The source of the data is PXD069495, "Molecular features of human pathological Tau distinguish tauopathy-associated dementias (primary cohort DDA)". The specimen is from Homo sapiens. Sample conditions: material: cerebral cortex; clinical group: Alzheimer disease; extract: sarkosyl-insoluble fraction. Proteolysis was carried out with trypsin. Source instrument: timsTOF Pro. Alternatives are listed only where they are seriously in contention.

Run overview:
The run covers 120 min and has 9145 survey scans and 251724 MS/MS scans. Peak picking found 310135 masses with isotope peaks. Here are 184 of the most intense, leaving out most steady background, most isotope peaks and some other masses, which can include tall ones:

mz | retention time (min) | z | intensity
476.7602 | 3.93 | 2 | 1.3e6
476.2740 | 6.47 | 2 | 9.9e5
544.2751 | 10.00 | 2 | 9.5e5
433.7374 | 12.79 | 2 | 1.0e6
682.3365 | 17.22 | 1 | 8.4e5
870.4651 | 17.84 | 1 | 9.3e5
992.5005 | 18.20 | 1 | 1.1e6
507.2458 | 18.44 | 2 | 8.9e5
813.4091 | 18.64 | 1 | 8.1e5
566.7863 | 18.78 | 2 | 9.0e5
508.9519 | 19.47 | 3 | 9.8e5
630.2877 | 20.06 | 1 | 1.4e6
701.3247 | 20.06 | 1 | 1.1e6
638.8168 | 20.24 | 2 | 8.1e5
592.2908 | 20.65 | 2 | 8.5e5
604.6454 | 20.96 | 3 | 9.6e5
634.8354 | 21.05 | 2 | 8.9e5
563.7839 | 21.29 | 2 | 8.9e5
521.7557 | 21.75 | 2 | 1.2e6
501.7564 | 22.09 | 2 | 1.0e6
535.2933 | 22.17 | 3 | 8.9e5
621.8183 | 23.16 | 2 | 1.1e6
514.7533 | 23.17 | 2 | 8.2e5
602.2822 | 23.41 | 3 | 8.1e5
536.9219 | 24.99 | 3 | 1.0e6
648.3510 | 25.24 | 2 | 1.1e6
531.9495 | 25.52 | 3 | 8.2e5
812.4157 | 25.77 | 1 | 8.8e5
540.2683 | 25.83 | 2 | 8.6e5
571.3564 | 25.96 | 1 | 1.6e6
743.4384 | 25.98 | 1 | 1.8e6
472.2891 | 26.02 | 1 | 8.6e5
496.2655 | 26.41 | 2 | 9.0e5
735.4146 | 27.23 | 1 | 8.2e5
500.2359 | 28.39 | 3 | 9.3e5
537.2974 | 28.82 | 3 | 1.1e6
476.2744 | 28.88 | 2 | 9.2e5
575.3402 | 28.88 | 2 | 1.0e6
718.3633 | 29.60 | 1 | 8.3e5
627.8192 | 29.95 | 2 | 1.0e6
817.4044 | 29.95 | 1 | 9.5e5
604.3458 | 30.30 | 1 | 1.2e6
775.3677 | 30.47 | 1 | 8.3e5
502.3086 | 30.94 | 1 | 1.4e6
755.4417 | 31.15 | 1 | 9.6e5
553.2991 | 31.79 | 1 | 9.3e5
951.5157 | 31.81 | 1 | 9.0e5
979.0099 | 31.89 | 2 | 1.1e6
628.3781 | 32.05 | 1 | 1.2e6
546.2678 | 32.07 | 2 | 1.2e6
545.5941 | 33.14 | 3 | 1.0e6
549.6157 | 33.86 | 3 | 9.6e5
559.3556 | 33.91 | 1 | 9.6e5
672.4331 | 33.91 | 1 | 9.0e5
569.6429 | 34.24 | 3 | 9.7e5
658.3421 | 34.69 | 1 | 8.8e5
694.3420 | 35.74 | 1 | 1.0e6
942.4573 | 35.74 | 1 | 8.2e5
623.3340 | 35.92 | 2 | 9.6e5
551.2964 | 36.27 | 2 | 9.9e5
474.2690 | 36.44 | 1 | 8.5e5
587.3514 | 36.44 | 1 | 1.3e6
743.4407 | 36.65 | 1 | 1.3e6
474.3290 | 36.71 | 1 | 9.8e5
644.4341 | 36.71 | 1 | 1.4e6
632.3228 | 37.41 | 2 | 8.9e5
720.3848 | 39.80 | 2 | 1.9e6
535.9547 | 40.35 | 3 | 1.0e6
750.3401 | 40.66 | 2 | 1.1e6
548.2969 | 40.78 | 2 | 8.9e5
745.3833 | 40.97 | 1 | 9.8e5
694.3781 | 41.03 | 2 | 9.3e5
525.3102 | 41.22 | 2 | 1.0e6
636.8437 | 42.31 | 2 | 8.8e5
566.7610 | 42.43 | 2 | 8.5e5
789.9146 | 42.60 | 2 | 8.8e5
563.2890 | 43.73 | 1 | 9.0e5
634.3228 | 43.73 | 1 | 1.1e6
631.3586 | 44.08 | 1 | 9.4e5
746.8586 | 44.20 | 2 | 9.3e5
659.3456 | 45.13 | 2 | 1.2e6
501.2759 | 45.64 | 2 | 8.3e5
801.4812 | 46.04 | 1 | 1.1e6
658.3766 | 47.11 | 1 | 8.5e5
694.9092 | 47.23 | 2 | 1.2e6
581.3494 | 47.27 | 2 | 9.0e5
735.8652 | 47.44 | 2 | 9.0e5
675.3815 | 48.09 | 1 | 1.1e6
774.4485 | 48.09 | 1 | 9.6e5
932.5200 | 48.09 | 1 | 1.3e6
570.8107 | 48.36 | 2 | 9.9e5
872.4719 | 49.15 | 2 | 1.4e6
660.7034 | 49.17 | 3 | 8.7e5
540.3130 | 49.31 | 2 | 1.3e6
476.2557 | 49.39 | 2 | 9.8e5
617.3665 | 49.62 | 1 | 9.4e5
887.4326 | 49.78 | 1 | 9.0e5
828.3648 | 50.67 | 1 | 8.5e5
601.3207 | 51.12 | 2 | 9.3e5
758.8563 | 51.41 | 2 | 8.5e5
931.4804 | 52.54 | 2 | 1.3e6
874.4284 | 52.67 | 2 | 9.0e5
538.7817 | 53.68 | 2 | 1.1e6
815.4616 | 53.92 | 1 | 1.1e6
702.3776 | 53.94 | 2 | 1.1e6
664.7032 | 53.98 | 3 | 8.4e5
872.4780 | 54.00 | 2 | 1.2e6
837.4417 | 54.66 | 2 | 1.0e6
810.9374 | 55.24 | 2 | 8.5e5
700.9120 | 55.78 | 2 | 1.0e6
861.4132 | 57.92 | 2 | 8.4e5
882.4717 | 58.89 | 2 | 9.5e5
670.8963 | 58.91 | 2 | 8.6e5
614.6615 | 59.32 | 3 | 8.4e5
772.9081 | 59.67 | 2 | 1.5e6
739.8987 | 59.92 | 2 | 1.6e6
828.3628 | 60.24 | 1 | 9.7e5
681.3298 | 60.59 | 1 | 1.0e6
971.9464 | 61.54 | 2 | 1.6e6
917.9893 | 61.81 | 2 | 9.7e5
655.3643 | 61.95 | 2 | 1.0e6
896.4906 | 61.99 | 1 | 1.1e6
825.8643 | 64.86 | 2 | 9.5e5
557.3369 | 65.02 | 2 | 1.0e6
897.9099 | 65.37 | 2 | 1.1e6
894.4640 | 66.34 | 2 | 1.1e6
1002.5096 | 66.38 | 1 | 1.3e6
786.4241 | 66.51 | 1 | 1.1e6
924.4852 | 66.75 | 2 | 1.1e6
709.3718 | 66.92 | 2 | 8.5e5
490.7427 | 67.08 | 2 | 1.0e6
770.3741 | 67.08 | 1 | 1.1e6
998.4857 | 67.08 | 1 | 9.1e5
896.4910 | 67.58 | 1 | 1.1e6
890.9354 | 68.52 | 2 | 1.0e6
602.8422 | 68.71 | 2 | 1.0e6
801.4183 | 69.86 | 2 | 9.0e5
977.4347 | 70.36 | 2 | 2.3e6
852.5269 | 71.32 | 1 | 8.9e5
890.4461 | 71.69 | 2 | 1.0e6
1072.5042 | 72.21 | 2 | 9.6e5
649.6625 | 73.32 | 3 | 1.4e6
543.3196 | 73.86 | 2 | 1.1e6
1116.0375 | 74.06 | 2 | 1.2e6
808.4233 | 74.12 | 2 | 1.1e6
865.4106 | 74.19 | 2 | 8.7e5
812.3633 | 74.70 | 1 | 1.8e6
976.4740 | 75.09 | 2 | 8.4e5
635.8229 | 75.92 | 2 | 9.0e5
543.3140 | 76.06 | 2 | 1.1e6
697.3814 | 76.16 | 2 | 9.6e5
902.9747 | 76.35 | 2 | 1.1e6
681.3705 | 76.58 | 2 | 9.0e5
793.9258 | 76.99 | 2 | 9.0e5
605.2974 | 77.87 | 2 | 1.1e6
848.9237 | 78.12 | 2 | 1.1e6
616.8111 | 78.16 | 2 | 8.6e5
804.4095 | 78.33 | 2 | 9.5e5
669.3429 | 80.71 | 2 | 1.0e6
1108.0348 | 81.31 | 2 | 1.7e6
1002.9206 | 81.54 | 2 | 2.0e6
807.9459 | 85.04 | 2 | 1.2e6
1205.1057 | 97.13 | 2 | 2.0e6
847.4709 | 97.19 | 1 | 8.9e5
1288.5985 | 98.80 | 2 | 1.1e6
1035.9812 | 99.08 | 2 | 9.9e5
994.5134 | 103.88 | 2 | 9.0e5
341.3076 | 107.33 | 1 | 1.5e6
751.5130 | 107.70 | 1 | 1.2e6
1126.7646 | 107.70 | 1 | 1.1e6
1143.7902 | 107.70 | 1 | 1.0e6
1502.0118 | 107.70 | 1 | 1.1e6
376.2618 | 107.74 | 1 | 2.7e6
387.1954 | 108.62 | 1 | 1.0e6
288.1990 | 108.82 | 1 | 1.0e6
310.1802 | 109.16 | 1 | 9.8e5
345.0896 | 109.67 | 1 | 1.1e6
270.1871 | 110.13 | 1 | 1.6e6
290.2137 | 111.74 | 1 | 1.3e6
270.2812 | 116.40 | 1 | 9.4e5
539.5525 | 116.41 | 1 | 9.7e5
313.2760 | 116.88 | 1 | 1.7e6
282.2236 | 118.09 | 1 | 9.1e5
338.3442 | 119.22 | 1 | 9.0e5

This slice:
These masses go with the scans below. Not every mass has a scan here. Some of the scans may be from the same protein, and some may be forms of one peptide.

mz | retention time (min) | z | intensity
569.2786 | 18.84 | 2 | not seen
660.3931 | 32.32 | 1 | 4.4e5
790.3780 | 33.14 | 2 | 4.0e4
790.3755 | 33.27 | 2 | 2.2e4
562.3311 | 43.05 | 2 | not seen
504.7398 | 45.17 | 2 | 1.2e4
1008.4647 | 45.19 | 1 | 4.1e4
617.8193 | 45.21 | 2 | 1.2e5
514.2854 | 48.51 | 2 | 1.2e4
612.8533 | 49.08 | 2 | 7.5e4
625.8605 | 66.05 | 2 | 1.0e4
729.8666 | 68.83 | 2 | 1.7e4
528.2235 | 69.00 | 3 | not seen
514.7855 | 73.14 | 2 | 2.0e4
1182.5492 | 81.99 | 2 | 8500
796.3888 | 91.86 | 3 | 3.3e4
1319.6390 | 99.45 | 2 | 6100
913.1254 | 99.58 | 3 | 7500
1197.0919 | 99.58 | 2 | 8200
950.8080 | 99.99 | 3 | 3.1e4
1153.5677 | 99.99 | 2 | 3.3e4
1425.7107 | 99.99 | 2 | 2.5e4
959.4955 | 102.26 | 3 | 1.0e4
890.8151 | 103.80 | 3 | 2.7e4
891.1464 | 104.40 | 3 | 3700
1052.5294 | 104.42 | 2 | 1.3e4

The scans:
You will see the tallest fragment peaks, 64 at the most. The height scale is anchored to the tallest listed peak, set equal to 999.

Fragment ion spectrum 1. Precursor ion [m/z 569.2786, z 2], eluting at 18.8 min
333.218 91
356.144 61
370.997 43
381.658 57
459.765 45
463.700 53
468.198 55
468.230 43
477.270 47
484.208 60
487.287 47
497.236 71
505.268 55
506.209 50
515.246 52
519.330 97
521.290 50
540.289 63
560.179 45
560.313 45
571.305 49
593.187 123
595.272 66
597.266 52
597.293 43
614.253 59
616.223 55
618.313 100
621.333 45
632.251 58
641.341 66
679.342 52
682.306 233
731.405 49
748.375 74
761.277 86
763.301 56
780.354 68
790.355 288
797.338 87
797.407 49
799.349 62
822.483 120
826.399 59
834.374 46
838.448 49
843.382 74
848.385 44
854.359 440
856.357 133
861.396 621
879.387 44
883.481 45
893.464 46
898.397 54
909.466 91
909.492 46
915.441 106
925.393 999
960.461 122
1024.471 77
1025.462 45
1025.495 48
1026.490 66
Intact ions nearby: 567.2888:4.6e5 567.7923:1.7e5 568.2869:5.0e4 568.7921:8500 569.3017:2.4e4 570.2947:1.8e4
Putative IDs:
1. LVAGDSM[+15.9949]DSVK (99%)
Source protein: AP-2 complex subunit alpha-1 (AP2A1, O95782)
Peak labels:
- 333.218: y3 +SVK
- 595.272: y5 +M[+15.9949]D
- 682.306: y6 +S
- 797.338: y7 +D
- 854.359: y8 +G
- 925.393: y9 +A
- 1024.471: y10 +V
- 618.313: y6-CH4SO
- 790.355: y8-CH4SO
- 861.396: y9-CH4SO
- 960.461: y10-CH4SO

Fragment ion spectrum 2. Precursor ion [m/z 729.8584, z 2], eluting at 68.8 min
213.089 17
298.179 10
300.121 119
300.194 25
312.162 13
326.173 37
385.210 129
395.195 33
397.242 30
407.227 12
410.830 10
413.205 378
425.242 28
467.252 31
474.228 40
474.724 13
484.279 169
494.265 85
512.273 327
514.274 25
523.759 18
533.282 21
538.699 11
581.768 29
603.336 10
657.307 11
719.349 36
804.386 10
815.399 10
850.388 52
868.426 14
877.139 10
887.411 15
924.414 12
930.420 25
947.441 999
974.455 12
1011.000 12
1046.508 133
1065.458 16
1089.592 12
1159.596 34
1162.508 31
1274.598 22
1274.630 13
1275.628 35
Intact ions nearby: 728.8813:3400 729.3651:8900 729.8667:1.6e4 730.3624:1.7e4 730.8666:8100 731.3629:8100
Putative IDs:
1. SPDLVPMGEWTAR (99%)
Source protein: AP-2 complex subunit alpha-1 (AP2A1, O95782)
Peak labels:
- 533.282: y4
- 719.349: y6 +GE
- 850.388: y7 +M
- 947.441: y8 +P
- 474.228: y8(2+)
- 1046.508: y9 +V
- 523.759: y9(2+)
- 1159.596: y10 +L
- 1274.630: y11 +D
- 300.121: b3 +SPD
- 413.205: b4 +L
- 512.273: b5 +V
- 930.420: y8-NH3
- 395.195: b4-H2O
- 494.265: b5-H2O
- 385.210: a4
- 484.279: a5
- 213.089: int PD
- 326.173: int PDL
- 425.242: int PDLV

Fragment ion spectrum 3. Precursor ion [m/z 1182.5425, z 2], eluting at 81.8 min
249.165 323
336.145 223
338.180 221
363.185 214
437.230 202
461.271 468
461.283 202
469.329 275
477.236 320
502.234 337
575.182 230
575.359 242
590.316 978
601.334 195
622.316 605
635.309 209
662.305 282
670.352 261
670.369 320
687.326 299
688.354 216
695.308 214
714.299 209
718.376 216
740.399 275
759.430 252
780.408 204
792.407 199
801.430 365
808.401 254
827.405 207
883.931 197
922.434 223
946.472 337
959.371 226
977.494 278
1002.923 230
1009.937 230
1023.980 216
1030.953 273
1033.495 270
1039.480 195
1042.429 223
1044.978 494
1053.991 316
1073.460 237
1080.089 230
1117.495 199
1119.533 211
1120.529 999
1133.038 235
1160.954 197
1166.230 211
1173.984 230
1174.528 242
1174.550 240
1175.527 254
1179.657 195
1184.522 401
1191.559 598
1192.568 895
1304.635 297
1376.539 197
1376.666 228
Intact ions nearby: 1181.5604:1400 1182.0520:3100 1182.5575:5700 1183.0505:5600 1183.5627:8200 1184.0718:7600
Putative IDs:
1. YLALESMC[+47.9847]TLASSEFSHEAVK (85%)
Source protein: AP-2 complex subunit alpha-1 (AP2A1, O95782) (or a close relative)
Peak labels:
- 670.352: y6
- 946.472: y8 +EF
- 1033.495: y9 +S
- 1120.529: y10 +S
- 1191.559: y11 +A
- 1304.635: y12 +L
- 461.271: b4
- 590.316: b5 +E
- 808.401: b7 +SM
- 959.371: b8 +C[+47.9847]
- 1174.528: y11-NH3
- 1042.429: b9-H2O
- 1175.527: y11-NH3 isotope

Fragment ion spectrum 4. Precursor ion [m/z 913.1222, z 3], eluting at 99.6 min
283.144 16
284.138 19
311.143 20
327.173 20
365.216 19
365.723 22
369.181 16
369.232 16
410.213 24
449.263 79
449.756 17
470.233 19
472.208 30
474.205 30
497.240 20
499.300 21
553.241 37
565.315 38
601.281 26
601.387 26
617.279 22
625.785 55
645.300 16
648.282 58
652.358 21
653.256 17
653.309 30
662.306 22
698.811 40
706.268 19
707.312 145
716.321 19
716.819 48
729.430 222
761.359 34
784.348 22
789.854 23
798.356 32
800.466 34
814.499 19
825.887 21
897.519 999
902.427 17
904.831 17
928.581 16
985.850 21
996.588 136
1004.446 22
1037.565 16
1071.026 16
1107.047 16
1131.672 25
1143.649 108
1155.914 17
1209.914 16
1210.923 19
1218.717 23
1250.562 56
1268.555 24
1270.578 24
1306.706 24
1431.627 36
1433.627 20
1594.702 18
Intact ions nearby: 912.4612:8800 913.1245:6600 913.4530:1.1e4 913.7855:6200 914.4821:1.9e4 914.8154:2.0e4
Putative IDs:
1. VSSASTDLQDYTYYFVPAPWLSVK (90%)
Source protein: AP-2 complex subunit alpha-1 (AP2A1, O95782)
Peak labels:
- 729.430: y6
- 365.216: y6(2+)
- 800.466: y7 +A
- 897.519: y8 +P
- 449.263: y8(2+)
- 996.588: y9 +V
- 1143.649: y10 +F
- 1306.706: y11 +Y
- 648.282: b7
- 761.359: b8 +L
- 1004.446: b10 +QD
- 1268.555: b12 +YT
- 1431.627: b13 +Y
- 1594.702: b14 +Y
- 1250.562: b12-H2O
- 284.138: int PW
- 474.205: int YYF
- 565.315: int PAPWL

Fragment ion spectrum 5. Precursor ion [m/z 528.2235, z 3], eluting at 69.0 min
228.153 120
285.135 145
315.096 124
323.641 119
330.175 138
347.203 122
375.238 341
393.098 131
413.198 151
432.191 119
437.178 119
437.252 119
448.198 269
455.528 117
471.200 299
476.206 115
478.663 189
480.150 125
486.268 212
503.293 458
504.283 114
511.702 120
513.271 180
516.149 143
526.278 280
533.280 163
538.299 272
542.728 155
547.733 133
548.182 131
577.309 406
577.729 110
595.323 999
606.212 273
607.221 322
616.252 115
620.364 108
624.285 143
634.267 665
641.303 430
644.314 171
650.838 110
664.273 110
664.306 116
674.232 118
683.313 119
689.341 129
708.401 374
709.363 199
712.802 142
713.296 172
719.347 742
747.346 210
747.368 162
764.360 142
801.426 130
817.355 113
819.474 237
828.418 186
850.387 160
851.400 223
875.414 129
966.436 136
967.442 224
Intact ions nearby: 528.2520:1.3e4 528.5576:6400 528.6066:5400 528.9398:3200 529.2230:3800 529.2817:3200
Putative IDs:
1. ASPDLVPMGEWTAR with an iron(III) ion in place of three protons (+52.911 Da); the site is not settled (40%)
Source protein: AP-2 complex subunit alpha-1 (AP2A1, O95782), if the peptide is right
Peak labels:
- 347.203: y3 +TAR
- 533.280: y4 +W
- 719.347: y6 +GE
- 850.387: y7 +M
- 664.273: y11(2+)
- 712.802: y12(2+) +P
- 330.175: y3-NH3
- 644.314: y5-H2O

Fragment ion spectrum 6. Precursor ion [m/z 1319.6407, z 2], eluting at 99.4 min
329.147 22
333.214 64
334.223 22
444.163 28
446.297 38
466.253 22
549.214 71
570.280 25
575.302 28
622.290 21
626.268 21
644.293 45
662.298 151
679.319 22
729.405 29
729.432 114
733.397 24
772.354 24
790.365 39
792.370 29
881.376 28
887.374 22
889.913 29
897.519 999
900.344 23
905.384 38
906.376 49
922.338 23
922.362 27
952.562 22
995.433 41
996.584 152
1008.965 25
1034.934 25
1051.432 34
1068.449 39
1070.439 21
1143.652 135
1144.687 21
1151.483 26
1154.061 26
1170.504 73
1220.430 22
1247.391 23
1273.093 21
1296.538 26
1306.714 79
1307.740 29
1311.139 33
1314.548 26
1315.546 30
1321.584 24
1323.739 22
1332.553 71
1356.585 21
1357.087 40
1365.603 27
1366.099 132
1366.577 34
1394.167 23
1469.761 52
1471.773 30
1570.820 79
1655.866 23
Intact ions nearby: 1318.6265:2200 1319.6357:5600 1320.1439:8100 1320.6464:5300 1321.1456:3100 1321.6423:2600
Against scan 4, this peptide measures about 99.08 Da lighter. Shared peaks include scan 4's y6, y8, y9, y10 and y11. Moved by the same mass: that scan's b7 to 549.214 (b6 here), b10 to 905.384 (b9 here), b13 to 1332.553 (b12 here).
Putative IDs:
1. SSASTDLQDYTYYFVPAPWLSVK (99%)
Source protein: AP-2 complex subunit alpha-1 (AP2A1, O95782)
Peak labels:
- 333.214: y3 +SVK
- 446.297: y4 +L
- 729.432: y6 +PW
- 897.519: y8 +PA
- 996.584: y9 +V
- 1143.652: y10 +F
- 1306.714: y11 +Y
- 1469.761: y12 +Y
- 1570.820: y13 +T
- 549.214: b6
- 662.298: b7 +L
- 790.365: b8 +Q
- 905.384: b9 +D
- 1068.449: b10 +Y
- 1332.553: b12 +TY
- 644.293: b7-H2O
- 772.354: b8-H2O
- 887.374: b9-H2O
- 1051.432: b10-NH3
- 1151.483: b11-H2O
- 1314.548: b12-H2O
- 1315.546: b12-NH3
- 1311.139: precursor-NH3(2+)

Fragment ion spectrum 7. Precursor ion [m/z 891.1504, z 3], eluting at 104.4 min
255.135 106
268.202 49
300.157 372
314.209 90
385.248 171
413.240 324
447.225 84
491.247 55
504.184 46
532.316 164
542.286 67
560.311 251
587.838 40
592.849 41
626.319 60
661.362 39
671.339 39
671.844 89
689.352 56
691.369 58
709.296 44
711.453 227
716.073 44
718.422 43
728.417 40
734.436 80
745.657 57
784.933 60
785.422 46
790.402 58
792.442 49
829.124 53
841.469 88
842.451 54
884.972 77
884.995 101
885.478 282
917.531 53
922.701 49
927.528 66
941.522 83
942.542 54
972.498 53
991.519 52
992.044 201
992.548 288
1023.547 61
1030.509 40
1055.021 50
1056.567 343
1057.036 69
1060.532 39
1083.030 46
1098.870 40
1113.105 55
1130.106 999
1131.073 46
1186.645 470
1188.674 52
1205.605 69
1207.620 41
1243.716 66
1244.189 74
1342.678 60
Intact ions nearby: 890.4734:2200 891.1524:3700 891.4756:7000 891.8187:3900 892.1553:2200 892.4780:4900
Putative IDs:
1. N[+0.9840]AILFETISLIIHYDSEPNLLVR (98%)
Source protein: AP-2 complex subunit alpha-1 (AP2A1, O95782)
Peak labels:
- 711.453: y6
- 927.528: y8 +SE
- 1205.605: y10 +YD
- 1342.678: y11 +H
- 671.844: y11(2+)
- 784.933: y13(2+) +II
- 841.469: y14(2+) +L
- 884.972: y15(2+) +S
- 941.522: y16(2+) +I
- 992.044: y17(2+) +T
- 1056.567: y18(2+) +E
- 1130.106: y19(2+) +F
- 1186.645: y20(2+) +L
- 829.124: y21(3+) +I
- 300.157: b3 +N[+0.9840]AI
- 413.240: b4 +L
- 560.311: b5 +F
- 689.352: b6 +E
- 790.402: b7 +T
- 671.339: b6-H2O
- 972.498: b9-H2O
- 385.248: a4
- 532.316: a5
- 661.362: a6
- 885.478: precursor-NH3(3+)
- 314.209: int ISL
- 491.247: int LFET
- 992.548: y17(2+) isotope

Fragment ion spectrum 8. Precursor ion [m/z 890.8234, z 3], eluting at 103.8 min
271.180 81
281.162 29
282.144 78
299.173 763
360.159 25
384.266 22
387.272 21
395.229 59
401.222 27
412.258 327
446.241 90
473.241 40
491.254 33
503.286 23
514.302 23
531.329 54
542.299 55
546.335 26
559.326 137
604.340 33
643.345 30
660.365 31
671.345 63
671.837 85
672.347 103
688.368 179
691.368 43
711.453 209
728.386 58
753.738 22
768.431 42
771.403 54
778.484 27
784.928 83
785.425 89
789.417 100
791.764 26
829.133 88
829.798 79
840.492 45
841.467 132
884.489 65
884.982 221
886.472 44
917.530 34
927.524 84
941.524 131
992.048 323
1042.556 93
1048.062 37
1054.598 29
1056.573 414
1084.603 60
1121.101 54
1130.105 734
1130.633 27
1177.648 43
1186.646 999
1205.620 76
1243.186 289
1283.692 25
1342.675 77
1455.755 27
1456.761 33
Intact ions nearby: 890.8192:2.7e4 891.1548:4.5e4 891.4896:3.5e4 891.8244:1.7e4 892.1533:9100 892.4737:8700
Compared with scan 7, the neutral mass is about 0.98 Da lighter. Recurring here: that scan's y14(2+), y15(2+), y16(2+), y17(2+), y18(2+), y19(2+), y20(2+) and y21(3+). Shifted by that mass: scan 7's b3 to 299.173, b4 to 412.258, b5 to 559.326, b6 to 688.368, b7 to 789.417.
Putative IDs:
1. NAILFETISLIIHYDSEPNLLVR (99%)
Source protein: AP-2 complex subunit alpha-1 (AP2A1, O95782)
Peak labels:
- 387.272: y3 +LVR
- 711.453: y6 +PNL
- 840.492: y7 +E
- 927.524: y8 +S
- 1042.556: y9 +D
- 1205.620: y10 +Y
- 1342.675: y11 +H
- 671.837: y11(2+)
- 1455.755: y12 +I
- 728.386: y12(2+)
- 784.928: y13(2+) +I
- 841.467: y14(2+) +L
- 884.982: y15(2+) +S
- 941.524: y16(2+) +I
- 992.048: y17(2+) +T
- 1056.573: y18(2+) +E
- 1130.105: y19(2+) +F
- 1186.646: y20(2+) +L
- 1243.186: y21(2+) +I
- 829.133: y21(3+)
- 299.173: b3 +NAI
- 412.258: b4 +L
- 559.326: b5 +F
- 688.368: b6 +E
- 789.417: b7 +T
- 1048.062: y18-NH3(2+)
- 1121.101: y19-H2O(2+)
- 1177.648: y20-H2O(2+)
- 281.162: b3-H2O
- 282.144: b3-NH3
- 395.229: b4-NH3
- 542.299: b5-NH3
- 671.345: b6-NH3
- 771.403: b7-H2O
- 884.489: b8-H2O
- 1084.603: b10-H2O
- 271.180: a3
- 531.329: a5
- 491.254: int LFET
- 503.286: int ILFE
- 785.425: y13(2+) isotope
- 1456.761: y12 isotope

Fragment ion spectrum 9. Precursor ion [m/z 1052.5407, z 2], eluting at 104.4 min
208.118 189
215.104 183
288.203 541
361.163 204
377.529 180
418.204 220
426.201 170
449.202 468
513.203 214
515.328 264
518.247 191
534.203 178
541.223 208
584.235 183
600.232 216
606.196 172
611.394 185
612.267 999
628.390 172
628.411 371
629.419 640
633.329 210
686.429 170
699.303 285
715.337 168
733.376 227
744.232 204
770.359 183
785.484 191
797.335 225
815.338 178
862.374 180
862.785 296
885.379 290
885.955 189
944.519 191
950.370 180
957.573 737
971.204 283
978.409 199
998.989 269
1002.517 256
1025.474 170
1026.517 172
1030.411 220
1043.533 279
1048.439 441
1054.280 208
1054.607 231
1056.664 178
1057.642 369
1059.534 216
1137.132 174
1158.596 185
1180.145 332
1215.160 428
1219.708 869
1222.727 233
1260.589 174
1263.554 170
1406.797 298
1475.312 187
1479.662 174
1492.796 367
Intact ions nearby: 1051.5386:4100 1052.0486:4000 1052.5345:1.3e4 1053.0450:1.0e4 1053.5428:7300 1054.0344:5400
Putative IDs:
1. YAVDYSWYVDTILNLIR (99%)
Source protein: AP-2 complex subunit alpha-1 (AP2A1, O95782)
Peak labels:
- 288.203: y2 +IR
- 515.328: y4 +NL
- 628.411: y5 +L
- 957.573: y8 +DTI
- 1219.708: y10 +YV
- 1492.796: y12 +SW
- 885.955: y14(2+) +DY
- 449.202: b4
- 612.267: b5 +Y
- 699.303: b6 +S
- 885.379: b7 +W
- 1048.439: b8 +Y
- 611.394: y5-NH3
- 1043.533: precursor-H2O(2+)

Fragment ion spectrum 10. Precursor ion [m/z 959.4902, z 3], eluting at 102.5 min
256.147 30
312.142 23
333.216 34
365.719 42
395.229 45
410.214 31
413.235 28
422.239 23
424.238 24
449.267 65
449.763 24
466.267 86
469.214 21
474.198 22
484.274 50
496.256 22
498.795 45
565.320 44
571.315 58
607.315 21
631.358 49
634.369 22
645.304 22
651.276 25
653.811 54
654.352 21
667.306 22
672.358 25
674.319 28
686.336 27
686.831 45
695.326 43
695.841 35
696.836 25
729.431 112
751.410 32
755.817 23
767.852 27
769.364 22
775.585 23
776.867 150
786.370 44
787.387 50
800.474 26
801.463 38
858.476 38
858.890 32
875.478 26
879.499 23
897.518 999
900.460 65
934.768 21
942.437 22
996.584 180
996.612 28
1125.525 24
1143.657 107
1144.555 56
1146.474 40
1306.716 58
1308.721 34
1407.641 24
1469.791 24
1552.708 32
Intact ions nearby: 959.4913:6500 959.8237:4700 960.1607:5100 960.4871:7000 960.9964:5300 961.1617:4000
Relative to scan 4, this peptide measures about 139.10 Da heavier. Recurring here: scan 4's y6, y7, y8, y8(2+), y9, y10 and y11. Shifted by that mass: scan 4's b7 to 787.387 (b8 here), b8 to 900.460 (b9 here), b12 to 1407.641 (b13 here).
Putative IDs:
1. [+26.0157]-IVSSASTDLQDYTYYFVPAPWLSVK (85%)
Source protein: AP-2 complex subunit alpha-1 (AP2A1, O95782)
Peak labels:
- 333.216: y3 +SVK
- 729.431: y6 +PWL
- 800.474: y7 +A
- 897.518: y8 +P
- 449.267: y8(2+)
- 996.584: y9 +V
- 498.795: y9(2+)
- 1143.657: y10 +F
- 1306.716: y11 +Y
- 1469.791: y12 +Y
- 413.235: b4
- 484.274: b5 +A
- 571.315: b6 +S
- 672.358: b7 +T
- 787.387: b8 +D
- 900.460: b9 +L
- 1407.641: b13
- 879.499: y8-H2O
- 1144.555: y19-H2O(2+)
- 395.229: b4-H2O
- 466.267: b5-H2O
- 654.352: b7-H2O
- 769.364: b8-H2O
- 1125.525: b11-H2O
- 1552.708: b14-H2O

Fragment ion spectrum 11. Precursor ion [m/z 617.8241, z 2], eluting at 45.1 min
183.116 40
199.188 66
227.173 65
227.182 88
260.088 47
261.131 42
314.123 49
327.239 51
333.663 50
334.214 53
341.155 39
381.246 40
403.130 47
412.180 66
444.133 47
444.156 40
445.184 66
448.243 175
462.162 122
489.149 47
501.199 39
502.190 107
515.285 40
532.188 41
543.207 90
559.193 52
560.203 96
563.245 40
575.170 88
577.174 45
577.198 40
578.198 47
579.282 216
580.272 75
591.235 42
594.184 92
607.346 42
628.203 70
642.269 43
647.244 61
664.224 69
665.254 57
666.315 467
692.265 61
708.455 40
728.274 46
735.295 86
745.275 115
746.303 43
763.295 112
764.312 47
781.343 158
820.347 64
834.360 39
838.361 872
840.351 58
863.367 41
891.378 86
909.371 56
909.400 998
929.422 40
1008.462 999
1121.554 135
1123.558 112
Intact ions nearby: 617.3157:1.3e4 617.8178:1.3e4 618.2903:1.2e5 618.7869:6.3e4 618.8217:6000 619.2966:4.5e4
Putative IDs:
1. ILVAGDSMDSVK (99%)
Source protein: AP-2 complex subunit alpha-1 (AP2A1, O95782)
Peak labels:
- 448.243: y4
- 579.282: y5 +M
- 666.315: y6 +S
- 333.663: y6(2+)
- 781.343: y7 +D
- 838.361: y8 +G
- 909.400: y9 +A
- 1008.462: y10 +V
- 1121.554: y11 +L
- 227.173: b2 +IL
- 764.312: y7-NH3
- 820.347: y8-H2O
- 891.378: y9-H2O
- 260.088: int GDS

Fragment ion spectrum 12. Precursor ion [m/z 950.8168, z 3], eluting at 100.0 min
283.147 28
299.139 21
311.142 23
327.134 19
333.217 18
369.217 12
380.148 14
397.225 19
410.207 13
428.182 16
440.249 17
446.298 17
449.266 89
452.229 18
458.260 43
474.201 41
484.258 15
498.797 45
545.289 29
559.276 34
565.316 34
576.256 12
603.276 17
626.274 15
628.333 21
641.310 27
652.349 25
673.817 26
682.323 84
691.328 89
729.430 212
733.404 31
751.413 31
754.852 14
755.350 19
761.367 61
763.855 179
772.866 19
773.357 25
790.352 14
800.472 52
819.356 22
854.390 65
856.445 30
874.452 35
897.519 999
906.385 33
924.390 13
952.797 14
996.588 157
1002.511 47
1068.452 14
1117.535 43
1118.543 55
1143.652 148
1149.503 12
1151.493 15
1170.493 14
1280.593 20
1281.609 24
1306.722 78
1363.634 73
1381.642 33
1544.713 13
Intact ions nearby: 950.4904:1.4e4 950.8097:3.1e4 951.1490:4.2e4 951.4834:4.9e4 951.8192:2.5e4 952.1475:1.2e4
Compared with scan 10, the neutral mass is about 26.02 Da lighter. The peaks in common include that scan's y6, y7, y8, y8(2+), y9, y9(2+), y10 and y11. Shifted by that mass: that scan's b5 to 458.260, b6 to 545.289, b8 to 761.367, b9 to 874.452, b13 to 1381.642.
Putative IDs:
1. IVSSASTDLQDYTYYFVPAPWLSVK (99%)
Source protein: AP-2 complex subunit alpha-1 (AP2A1, O95782)
Peak labels:
- 333.217: y3 +SVK
- 446.298: y4 +L
- 729.430: y6 +PW
- 800.472: y7 +A
- 897.519: y8 +P
- 449.266: y8(2+)
- 996.588: y9 +V
- 498.797: y9(2+)
- 1143.652: y10 +F
- 1306.722: y11 +Y
- 458.260: b5
- 545.289: b6 +S
- 761.367: b8 +TD
- 874.452: b9 +L
- 1002.511: b10 +Q
- 1117.535: b11 +D
- 1280.593: b12 +Y
- 1381.642: b13 +T
- 1544.713: b14 +Y
- 369.217: b4-H2O
- 440.249: b5-H2O
- 628.333: b7-H2O
- 856.445: b9-H2O
- 1363.634: b13-H2O
- 299.139: int YY-CO
- 327.134: int YY
- 380.148: int DYT
- 397.225: int PWL
- 410.207: int YFV
- 428.182: int YTY
- 452.229: int PAPW
- 474.201: int YYF
- 484.258: int PWLS
- 565.316: int PAPWL
- 652.349: int PAPWLS
- 1118.543: b11 isotope

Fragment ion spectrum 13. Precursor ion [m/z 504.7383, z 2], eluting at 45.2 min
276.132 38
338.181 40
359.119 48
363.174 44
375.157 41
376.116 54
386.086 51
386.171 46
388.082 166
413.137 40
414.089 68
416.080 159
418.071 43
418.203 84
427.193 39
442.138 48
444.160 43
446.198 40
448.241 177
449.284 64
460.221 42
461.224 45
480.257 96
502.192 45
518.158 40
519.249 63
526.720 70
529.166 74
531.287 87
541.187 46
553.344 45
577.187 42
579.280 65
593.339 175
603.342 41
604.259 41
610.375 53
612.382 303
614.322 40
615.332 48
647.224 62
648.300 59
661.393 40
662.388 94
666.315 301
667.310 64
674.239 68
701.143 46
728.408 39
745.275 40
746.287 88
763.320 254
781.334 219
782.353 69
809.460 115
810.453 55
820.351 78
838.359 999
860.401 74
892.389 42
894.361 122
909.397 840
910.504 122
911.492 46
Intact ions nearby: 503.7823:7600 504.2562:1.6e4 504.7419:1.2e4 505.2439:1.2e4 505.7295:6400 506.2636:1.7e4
Relative to scan 11, this peptide measures about 226.17 Da lighter. Shared peaks include that scan's y4, y5, y6, y7, y8 and y9.
Putative IDs:
1. VAGDSMDSVK (99%)
Source protein: AP-2 complex subunit alpha-1 (AP2A1, O95782)
Peak labels:
- 448.241: y4
- 579.280: y5 +M
- 666.315: y6 +S
- 781.334: y7 +D
- 838.359: y8 +G
- 909.397: y9 +A
- 648.300: y6-H2O
- 763.320: y7-H2O
- 820.351: y8-H2O
- 446.198: y9-H2O(2+)
- 745.275: b8-H2O

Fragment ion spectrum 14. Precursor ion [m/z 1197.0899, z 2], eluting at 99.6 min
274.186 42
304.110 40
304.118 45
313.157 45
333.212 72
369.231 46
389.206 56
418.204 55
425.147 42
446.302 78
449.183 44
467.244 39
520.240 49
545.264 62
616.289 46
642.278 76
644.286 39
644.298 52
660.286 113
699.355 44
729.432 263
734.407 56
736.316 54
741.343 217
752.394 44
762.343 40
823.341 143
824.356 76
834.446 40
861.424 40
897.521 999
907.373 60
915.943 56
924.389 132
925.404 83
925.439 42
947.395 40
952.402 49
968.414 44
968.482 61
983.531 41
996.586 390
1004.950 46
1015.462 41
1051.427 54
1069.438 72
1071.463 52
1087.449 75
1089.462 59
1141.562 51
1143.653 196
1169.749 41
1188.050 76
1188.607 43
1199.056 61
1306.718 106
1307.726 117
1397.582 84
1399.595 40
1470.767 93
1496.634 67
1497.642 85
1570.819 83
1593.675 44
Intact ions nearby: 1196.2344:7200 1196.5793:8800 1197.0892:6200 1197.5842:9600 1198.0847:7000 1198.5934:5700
Compared with scan 6, the neutral mass is about 245.10 Da lighter. Shared peaks include scan 6's y3, y4, y6, y8, y9, y10, y11 and y13. Shifted by that mass: scan 6's b6 to 304.110 (b3 here), b8 to 545.264 (b5 here), b9 to 660.286 (b6 here), b10 to 823.341 (b7 here), b12 to 1087.449 (b9 here).
Putative IDs:
1. STDLQDYTYYFVPAPWLSVK (99%)
Source protein: AP-2 complex subunit alpha-1 (AP2A1, O95782) (or a close relative)
Peak labels:
- 333.212: y3 +SVK
- 446.302: y4 +L
- 729.432: y6 +PW
- 897.521: y8 +PA
- 996.586: y9 +V
- 1143.653: y10 +F
- 1306.718: y11 +Y
- 1570.819: y13 +TY
- 304.110: b3 +STD
- 545.264: b5 +LQ
- 660.286: b6 +D
- 823.341: b7 +Y
- 924.389: b8 +T
- 1087.449: b9 +Y
- 1397.582: b11 +YF
- 1496.634: b12 +V
- 915.943: y15-H2O(2+)
- 642.278: b6-H2O
- 907.373: b8-NH3
- 1069.438: b9-H2O
- 520.240: int LQDY
- 1307.726: y11 isotope
- 1497.642: b12 isotope

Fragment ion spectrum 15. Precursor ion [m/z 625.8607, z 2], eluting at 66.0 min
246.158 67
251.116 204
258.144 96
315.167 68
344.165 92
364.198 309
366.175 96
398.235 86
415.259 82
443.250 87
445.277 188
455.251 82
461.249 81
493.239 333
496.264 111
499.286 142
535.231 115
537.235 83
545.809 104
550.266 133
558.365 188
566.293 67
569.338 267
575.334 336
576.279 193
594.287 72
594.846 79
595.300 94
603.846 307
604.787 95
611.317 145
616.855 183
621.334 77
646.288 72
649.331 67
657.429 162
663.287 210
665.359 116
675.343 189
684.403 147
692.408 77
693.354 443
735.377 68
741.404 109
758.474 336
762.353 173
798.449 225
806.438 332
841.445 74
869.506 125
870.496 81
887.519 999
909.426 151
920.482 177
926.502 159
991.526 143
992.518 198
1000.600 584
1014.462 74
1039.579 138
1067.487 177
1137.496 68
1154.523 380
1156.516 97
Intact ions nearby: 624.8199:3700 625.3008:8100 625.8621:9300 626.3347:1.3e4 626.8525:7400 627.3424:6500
Putative IDs:
1. [+26.0157]-THIDTVINALK (65%)
Source protein: AP-2 complex subunit alpha-1 (AP2A1, O95782), if the peptide is right
Peak labels:
- 445.277: y4
- 558.365: y5 +I
- 657.429: y6 +V
- 758.474: y7 +T
- 493.239: b4
- 594.287: b5 +T
- 693.354: b6 +V
- 806.438: b7 +I
- 920.482: b8 +N
- 991.526: b9 +A
- 496.264: b9(2+)
- 576.279: b5-H2O
- 675.343: b6-H2O
- 566.293: a5
- 665.359: a6
- 616.855: precursor-H2O(2+)
- 366.175: int HID

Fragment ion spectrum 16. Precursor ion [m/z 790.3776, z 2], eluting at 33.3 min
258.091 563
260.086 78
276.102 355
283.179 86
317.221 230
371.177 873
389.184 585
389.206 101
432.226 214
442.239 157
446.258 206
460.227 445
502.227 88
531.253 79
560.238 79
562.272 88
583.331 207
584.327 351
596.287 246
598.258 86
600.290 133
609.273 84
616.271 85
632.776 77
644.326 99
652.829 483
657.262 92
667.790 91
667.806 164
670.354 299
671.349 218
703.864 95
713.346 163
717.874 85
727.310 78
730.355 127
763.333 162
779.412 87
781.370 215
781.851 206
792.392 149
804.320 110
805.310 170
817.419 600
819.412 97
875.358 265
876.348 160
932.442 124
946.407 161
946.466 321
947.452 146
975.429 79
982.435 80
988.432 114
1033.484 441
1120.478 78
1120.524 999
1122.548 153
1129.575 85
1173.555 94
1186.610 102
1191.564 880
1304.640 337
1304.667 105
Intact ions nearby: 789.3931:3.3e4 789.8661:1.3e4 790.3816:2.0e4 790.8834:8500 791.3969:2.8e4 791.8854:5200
Compared with scan 3, the neutral mass is about 784.33 Da lighter. The peaks in common include scan 3's y6, y8, y9, y10, y11 and y12.
Putative IDs:
1. C[+71.0371]TLASSEFSHEAVK (99%)
Source protein: AP-2 complex subunit alpha-1 (AP2A1, O95782) (or a close relative)
Peak labels:
- 317.221: y3 +AVK
- 446.258: y4 +E
- 583.331: y5 +H
- 670.354: y6 +S
- 817.419: y7 +F
- 946.466: y8 +E
- 1033.484: y9 +S
- 1120.524: y10 +S
- 1191.564: y11 +A
- 596.287: y11(2+)
- 1304.640: y12 +L
- 652.829: y12(2+)
- 276.102: b2 +C[+71.0371]T
- 389.184: b3 +L
- 460.227: b4 +A
- 763.333: b7 +SSE
- 667.790: b12(2+)
- 1173.555: y11-H2O
- 644.326: y12-NH3(2+)
- 258.091: b2-H2O
- 371.177: b3-H2O
- 616.271: b6-H2O
- 432.226: a4
- 781.370: precursor-H2O(2+)
- 781.851: precursor-NH3(2+)

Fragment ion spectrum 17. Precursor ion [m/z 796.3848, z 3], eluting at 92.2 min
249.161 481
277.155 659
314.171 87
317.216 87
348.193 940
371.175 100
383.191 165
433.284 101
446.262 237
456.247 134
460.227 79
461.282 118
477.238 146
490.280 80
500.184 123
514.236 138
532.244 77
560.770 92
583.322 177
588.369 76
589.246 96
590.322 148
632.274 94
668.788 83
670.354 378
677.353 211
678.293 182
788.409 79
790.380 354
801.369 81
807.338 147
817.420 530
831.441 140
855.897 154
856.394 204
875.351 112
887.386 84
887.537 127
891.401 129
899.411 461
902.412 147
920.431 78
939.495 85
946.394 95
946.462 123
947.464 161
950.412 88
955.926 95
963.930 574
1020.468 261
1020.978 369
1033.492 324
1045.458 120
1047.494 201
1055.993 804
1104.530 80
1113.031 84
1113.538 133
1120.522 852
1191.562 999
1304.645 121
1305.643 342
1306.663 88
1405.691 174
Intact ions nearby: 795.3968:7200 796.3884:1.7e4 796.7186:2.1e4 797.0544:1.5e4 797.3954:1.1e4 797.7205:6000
Compared with scan 3, this peptide measures about 23.06 Da heavier. Shared peaks include that scan's b4, b5, y6, y8, y9, y10, y11 and y12.
Putative IDs:
1. YLALESMC[+71.0371]TLASSEFSHEAVK (99%)
Source protein: AP-2 complex subunit alpha-1 (AP2A1, O95782) (or a close relative)
Peak labels:
- 317.216: y3 +AVK
- 446.262: y4 +E
- 583.322: y5 +H
- 670.354: y6 +S
- 817.420: y7 +F
- 946.462: y8 +E
- 1033.492: y9 +S
- 1120.522: y10 +S
- 560.770: y10(2+)
- 1191.562: y11 +A
- 1304.645: y12 +L
- 1405.691: y13 +T
- 790.380: y14(2+) +C[+71.0371]
- 855.897: y15(2+) +M
- 899.411: y16(2+) +S
- 963.930: y17(2+) +E
- 1020.468: y18(2+) +L
- 1055.993: y19(2+) +A
- 277.155: b2 +YL
- 348.193: b3 +A
- 461.282: b4 +L
- 590.322: b5 +E
- 677.353: b6 +S
- 1047.494: y19-NH3(2+)
- 249.161: a2
- 433.284: a4
- 314.171: int ALE
- 856.394: y15(2+) isotope
- 1020.978: y18(2+) isotope

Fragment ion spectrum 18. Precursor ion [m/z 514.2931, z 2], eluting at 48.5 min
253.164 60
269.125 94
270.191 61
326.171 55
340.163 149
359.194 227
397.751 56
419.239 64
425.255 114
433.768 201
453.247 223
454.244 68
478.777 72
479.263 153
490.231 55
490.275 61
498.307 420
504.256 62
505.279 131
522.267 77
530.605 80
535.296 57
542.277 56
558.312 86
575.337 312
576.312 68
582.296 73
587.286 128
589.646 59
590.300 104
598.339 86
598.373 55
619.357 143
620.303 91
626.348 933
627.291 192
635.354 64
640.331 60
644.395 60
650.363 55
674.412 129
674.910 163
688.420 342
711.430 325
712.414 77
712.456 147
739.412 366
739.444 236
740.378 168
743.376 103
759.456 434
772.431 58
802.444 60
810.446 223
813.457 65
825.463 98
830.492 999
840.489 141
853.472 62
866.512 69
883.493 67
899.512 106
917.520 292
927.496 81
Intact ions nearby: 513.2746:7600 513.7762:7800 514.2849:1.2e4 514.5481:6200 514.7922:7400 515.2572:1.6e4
Putative IDs:
1. QS[-18.0106]AALC[+71.0371]LLR (85%)
Source protein: AP-2 complex subunit alpha-1 (AP2A1, O95782) (or a close relative)
Peak labels:
- 575.337: y4
- 688.420: y5 +L
- 759.456: y6 +A
- 830.492: y7 +A
- 899.512: y8 +S[-18.0106]
- 269.125: b3 +QS[-18.0106]A
- 340.163: b4 +A
- 453.247: b5 +L
- 627.291: b6 +C[+71.0371]
- 740.378: b7 +L
- 270.191: y2-H2O
- 558.312: y4-NH3
- 425.255: a5

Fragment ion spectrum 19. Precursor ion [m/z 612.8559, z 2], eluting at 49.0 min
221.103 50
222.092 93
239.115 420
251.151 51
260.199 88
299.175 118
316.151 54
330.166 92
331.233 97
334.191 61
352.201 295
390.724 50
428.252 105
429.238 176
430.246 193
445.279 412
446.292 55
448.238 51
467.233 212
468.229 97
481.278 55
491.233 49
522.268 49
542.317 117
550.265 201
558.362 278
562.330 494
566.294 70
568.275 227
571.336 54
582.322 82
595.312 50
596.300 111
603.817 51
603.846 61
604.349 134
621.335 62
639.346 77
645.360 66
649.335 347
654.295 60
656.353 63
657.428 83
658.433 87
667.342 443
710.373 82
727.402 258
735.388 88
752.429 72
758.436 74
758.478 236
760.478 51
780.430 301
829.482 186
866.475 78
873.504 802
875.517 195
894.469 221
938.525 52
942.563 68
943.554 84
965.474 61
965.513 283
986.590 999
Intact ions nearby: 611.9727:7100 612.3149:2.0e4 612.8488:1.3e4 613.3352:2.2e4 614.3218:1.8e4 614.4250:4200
Putative IDs:
1. THIDTVINALK (99%)
Source protein: AP-2 complex subunit alpha-1 (AP2A1, O95782)
Peak labels:
- 260.199: y2 +LK
- 331.233: y3 +A
- 445.279: y4 +N
- 558.362: y5 +I
- 657.428: y6 +V
- 758.478: y7 +T
- 873.504: y8 +D
- 986.590: y9 +I
- 562.330: y10(2+) +H
- 239.115: b2 +TH
- 352.201: b3 +I
- 467.233: b4 +D
- 568.275: b5 +T
- 667.342: b6 +V
- 780.430: b7 +I
- 390.724: b7(2+)
- 894.469: b8 +N
- 965.513: b9 +A
- 428.252: y4-NH3
- 221.103: b2-H2O
- 334.191: b3-H2O
- 550.265: b5-H2O
- 649.335: b6-H2O
- 639.346: a6
- 752.429: a7
- 866.475: a8
- 603.846: precursor-H2O(2+)
- 604.349: precursor-NH3(2+)
- 251.151: int HI
- 299.175: int INA
- 316.151: int DTV
- 330.166: int IDT
- 429.238: int IDTV

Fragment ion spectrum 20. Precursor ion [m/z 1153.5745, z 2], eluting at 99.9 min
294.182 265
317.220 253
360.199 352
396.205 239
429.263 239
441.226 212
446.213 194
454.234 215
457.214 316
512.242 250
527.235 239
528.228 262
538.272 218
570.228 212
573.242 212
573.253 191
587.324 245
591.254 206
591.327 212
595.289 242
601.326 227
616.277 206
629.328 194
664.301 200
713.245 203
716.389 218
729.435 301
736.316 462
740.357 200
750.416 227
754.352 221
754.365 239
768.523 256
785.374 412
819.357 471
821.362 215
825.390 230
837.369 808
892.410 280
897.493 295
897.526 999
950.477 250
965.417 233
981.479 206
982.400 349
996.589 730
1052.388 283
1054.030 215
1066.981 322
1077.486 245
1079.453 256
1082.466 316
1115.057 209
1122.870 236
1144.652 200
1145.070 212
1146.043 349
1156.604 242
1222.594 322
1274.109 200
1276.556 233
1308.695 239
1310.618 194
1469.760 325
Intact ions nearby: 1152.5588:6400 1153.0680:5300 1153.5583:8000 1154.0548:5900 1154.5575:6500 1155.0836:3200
Putative IDs:
1. TDLQDYTYYFVPAPWLSVK (40%)
Source protein: AP-2 complex subunit alpha-1 (AP2A1, O95782) (or a close relative), if the peptide is right
Peak labels:
- 729.435: y6
- 897.526: y8 +PA
- 996.589: y9 +V
- 1469.760: y12 +YYF
- 573.253: b5
- 736.316: b6 +Y
- 837.369: b7 +T
- 429.263: y4-NH3
- 819.357: b7-H2O
- 982.400: b8-H2O
- 1145.070: precursor-NH3(2+)

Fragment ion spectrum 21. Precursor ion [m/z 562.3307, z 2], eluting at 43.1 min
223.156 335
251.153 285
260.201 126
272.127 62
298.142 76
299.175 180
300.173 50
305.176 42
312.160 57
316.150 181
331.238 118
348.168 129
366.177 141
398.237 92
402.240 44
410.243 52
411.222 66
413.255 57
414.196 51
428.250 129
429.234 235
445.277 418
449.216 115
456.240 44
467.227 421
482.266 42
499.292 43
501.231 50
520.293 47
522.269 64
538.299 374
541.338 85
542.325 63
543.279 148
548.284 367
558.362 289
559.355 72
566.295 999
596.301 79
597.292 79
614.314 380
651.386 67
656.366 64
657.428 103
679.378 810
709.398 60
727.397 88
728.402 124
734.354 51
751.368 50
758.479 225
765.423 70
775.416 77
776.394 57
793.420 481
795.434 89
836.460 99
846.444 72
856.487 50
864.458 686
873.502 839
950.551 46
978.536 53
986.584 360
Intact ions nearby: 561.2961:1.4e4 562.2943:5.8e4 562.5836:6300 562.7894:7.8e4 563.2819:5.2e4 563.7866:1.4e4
Against scan 19, this peptide measures about 101.05 Da lighter. Shared peaks include that scan's y2, y3, y4, y5, y6, y7, y8 and y9. Shifted by that mass: that scan's b3 to 251.153 (b2 here), b4 to 366.177 (b3 here), b5 to 467.227 (b4 here), b6 to 566.295 (b5 here), b7 to 679.378 (b6 here).
Putative IDs:
1. HIDTVINALK (99%)
Source protein: AP-2 complex subunit alpha-1 (AP2A1, O95782)
Peak labels:
- 260.201: y2 +LK
- 331.238: y3 +A
- 445.277: y4 +N
- 558.362: y5 +I
- 657.428: y6 +V
- 758.479: y7 +T
- 873.502: y8 +D
- 986.584: y9 +I
- 251.153: b2 +HI
- 366.177: b3 +D
- 467.227: b4 +T
- 566.295: b5 +V
- 679.378: b6 +I
- 793.420: b7 +N
- 864.458: b8 +A
- 428.250: y4-NH3
- 541.338: y5-NH3
- 856.487: y8-NH3
- 348.168: b3-H2O
- 449.216: b4-H2O
- 548.284: b5-H2O
- 775.416: b7-H2O
- 776.394: b7-NH3
- 846.444: b8-H2O
- 223.156: a2
- 538.299: a5
- 651.386: a6
- 765.423: a7
- 836.460: a8
- 298.142: int DTV-H2O
- 316.150: int DTV
- 398.237: int VINA
- 429.234: int IDTV

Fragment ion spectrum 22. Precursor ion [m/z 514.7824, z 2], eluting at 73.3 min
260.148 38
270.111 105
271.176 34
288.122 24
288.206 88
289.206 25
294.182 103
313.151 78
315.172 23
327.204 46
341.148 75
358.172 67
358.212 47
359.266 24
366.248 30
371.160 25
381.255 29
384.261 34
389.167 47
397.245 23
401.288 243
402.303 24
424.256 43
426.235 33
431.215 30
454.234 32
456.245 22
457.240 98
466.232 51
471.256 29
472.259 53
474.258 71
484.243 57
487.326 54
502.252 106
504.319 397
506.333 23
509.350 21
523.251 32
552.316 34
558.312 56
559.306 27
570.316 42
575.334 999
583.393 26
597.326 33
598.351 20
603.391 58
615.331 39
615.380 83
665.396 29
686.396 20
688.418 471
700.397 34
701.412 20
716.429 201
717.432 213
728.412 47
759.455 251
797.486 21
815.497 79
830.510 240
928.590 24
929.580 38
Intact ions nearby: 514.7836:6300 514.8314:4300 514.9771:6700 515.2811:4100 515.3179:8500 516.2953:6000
Against scan 18, this peptide measures about 0.98 Da heavier. The peaks in common include that scan's y4, y5 and y6. Shifted by that mass: that scan's b3 to 270.111, b4 to 341.148, b5 to 454.234.
Putative IDs:
1. [-17.0265]-QSAALC[+71.0371]LLR (99%)
Source protein: AP-2 complex subunit alpha-1 (AP2A1, O95782) (or a close relative)
Peak labels:
- 288.206: y2 +LR
- 401.288: y3 +L
- 575.334: y4 +C[+71.0371]
- 688.418: y5 +L
- 759.455: y6 +A
- 270.111: b3 +[-17.0265]-QSA
- 341.148: b4 +A
- 454.234: b5 +L
- 271.176: y2-NH3
- 384.261: y3-NH3
- 558.312: y4-NH3
- 313.151: a4
- 426.235: a5
- 472.259: int ALC[+71.0371]L
Another precursor seems to contribute: ITSEALLVTQQLVK (3+), giving y3 359.266, b4 431.215, y4 487.326, b5 502.252, y6 716.429, y7 815.497, y8 928.590

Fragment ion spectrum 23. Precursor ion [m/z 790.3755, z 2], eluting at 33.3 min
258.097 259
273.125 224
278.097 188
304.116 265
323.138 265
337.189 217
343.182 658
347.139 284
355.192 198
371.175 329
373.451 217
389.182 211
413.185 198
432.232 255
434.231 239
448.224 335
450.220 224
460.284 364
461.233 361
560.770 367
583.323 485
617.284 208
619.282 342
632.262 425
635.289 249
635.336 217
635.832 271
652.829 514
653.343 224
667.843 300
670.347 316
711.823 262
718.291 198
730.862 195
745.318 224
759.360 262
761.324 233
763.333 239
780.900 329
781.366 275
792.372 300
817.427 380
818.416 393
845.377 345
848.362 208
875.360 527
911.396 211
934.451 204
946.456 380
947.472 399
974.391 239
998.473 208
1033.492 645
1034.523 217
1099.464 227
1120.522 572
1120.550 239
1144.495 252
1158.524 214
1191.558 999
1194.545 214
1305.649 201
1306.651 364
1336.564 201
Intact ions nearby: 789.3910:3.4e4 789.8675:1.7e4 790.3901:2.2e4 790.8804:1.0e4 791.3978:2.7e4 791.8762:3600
Same precursor as scan 16 and at about the same time. The peaks in common include scan 16's y5, y6, y7, y8, y9, y10, y11 and y12(2+).
Putative IDs:
1. C[+71.0371]TLASSEFSHEAVK (99%)
Source protein: AP-2 complex subunit alpha-1 (AP2A1, O95782) (or a close relative)
Peak labels:
- 583.323: y5
- 670.347: y6 +S
- 817.427: y7 +F
- 946.456: y8 +E
- 1033.492: y9 +S
- 1120.522: y10 +S
- 560.770: y10(2+)
- 1191.558: y11 +A
- 652.829: y12(2+) +L
- 389.182: b3 +C[+71.0371]TL
- 763.333: b7
- 632.262: b11(2+)
- 371.175: b3-H2O
- 745.318: b7-H2O
- 781.366: precursor-H2O(2+)
- 304.116: int SSE

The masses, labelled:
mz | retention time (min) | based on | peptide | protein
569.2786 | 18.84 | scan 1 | LVAGDSM[+15.9949]DSVK | AP2A1
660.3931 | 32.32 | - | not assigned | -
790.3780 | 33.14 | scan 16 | C[+71.0371]TLASSEFSHEAVK | AP2A1 (or a close relative)
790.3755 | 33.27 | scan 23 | C[+71.0371]TLASSEFSHEAVK | AP2A1 (or a close relative)
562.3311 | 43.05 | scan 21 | HIDTVINALK | AP2A1
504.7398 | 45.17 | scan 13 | VAGDSMDSVK | AP2A1
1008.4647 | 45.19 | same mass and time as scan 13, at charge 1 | VAGDSMDSVK | AP2A1
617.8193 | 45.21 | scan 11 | ILVAGDSMDSVK | AP2A1
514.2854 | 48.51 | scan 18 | QS[-18.0106]AALC[+71.0371]LLR | AP2A1 (or a close relative)
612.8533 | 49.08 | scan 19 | THIDTVINALK | AP2A1
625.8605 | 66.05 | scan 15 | [+26.0157]-THIDTVINALK (uncertain) | AP2A1, if the peptide is right
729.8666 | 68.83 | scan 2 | SPDLVPMGEWTAR | AP2A1
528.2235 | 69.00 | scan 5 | ASPDLVPMGEWTAR + an iron(III) ion in place of three protons (+52.911 Da) (site open) (only a guess) | AP2A1, if the peptide is right
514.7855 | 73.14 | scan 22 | [-17.0265]-QSAALC[+71.0371]LLR | AP2A1 (or a close relative)
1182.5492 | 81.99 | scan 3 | YLALESMC[+47.9847]TLASSEFSHEAVK | AP2A1 (or a close relative)
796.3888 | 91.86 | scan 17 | YLALESMC[+71.0371]TLASSEFSHEAVK | AP2A1 (or a close relative)
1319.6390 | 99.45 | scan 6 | SSASTDLQDYTYYFVPAPWLSVK | AP2A1
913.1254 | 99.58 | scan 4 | VSSASTDLQDYTYYFVPAPWLSVK | AP2A1
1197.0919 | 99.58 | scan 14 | STDLQDYTYYFVPAPWLSVK | AP2A1 (or a close relative)
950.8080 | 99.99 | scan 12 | IVSSASTDLQDYTYYFVPAPWLSVK | AP2A1
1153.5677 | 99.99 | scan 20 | TDLQDYTYYFVPAPWLSVK (only a guess) | AP2A1 (or a close relative), if the peptide is right
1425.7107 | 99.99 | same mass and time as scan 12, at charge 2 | IVSSASTDLQDYTYYFVPAPWLSVK | AP2A1
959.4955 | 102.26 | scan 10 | [+26.0157]-IVSSASTDLQDYTYYFVPAPWLSVK | AP2A1
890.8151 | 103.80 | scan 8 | NAILFETISLIIHYDSEPNLLVR | AP2A1
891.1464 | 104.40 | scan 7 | N[+0.9840]AILFETISLIIHYDSEPNLLVR | AP2A1
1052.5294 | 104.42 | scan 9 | YAVDYSWYVDTILNLIR | AP2A1

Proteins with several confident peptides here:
- Scans 1, 2, 3, 4, 6, 7, 8, 9, 10, 11, 12, 13, 14, 16, 17, 18, 19, 21, 22 and 23: 15 peptides of AP-2 complex subunit alpha-1 (AP2A1, O95782). These scans cover residues 154-174, 179-191, 236-260, 307-329, 347-378 and 435-451 of its 977 residues. 4 of the peptides could also come from a close relative. Scans 5, 15 and 20 may belong here too.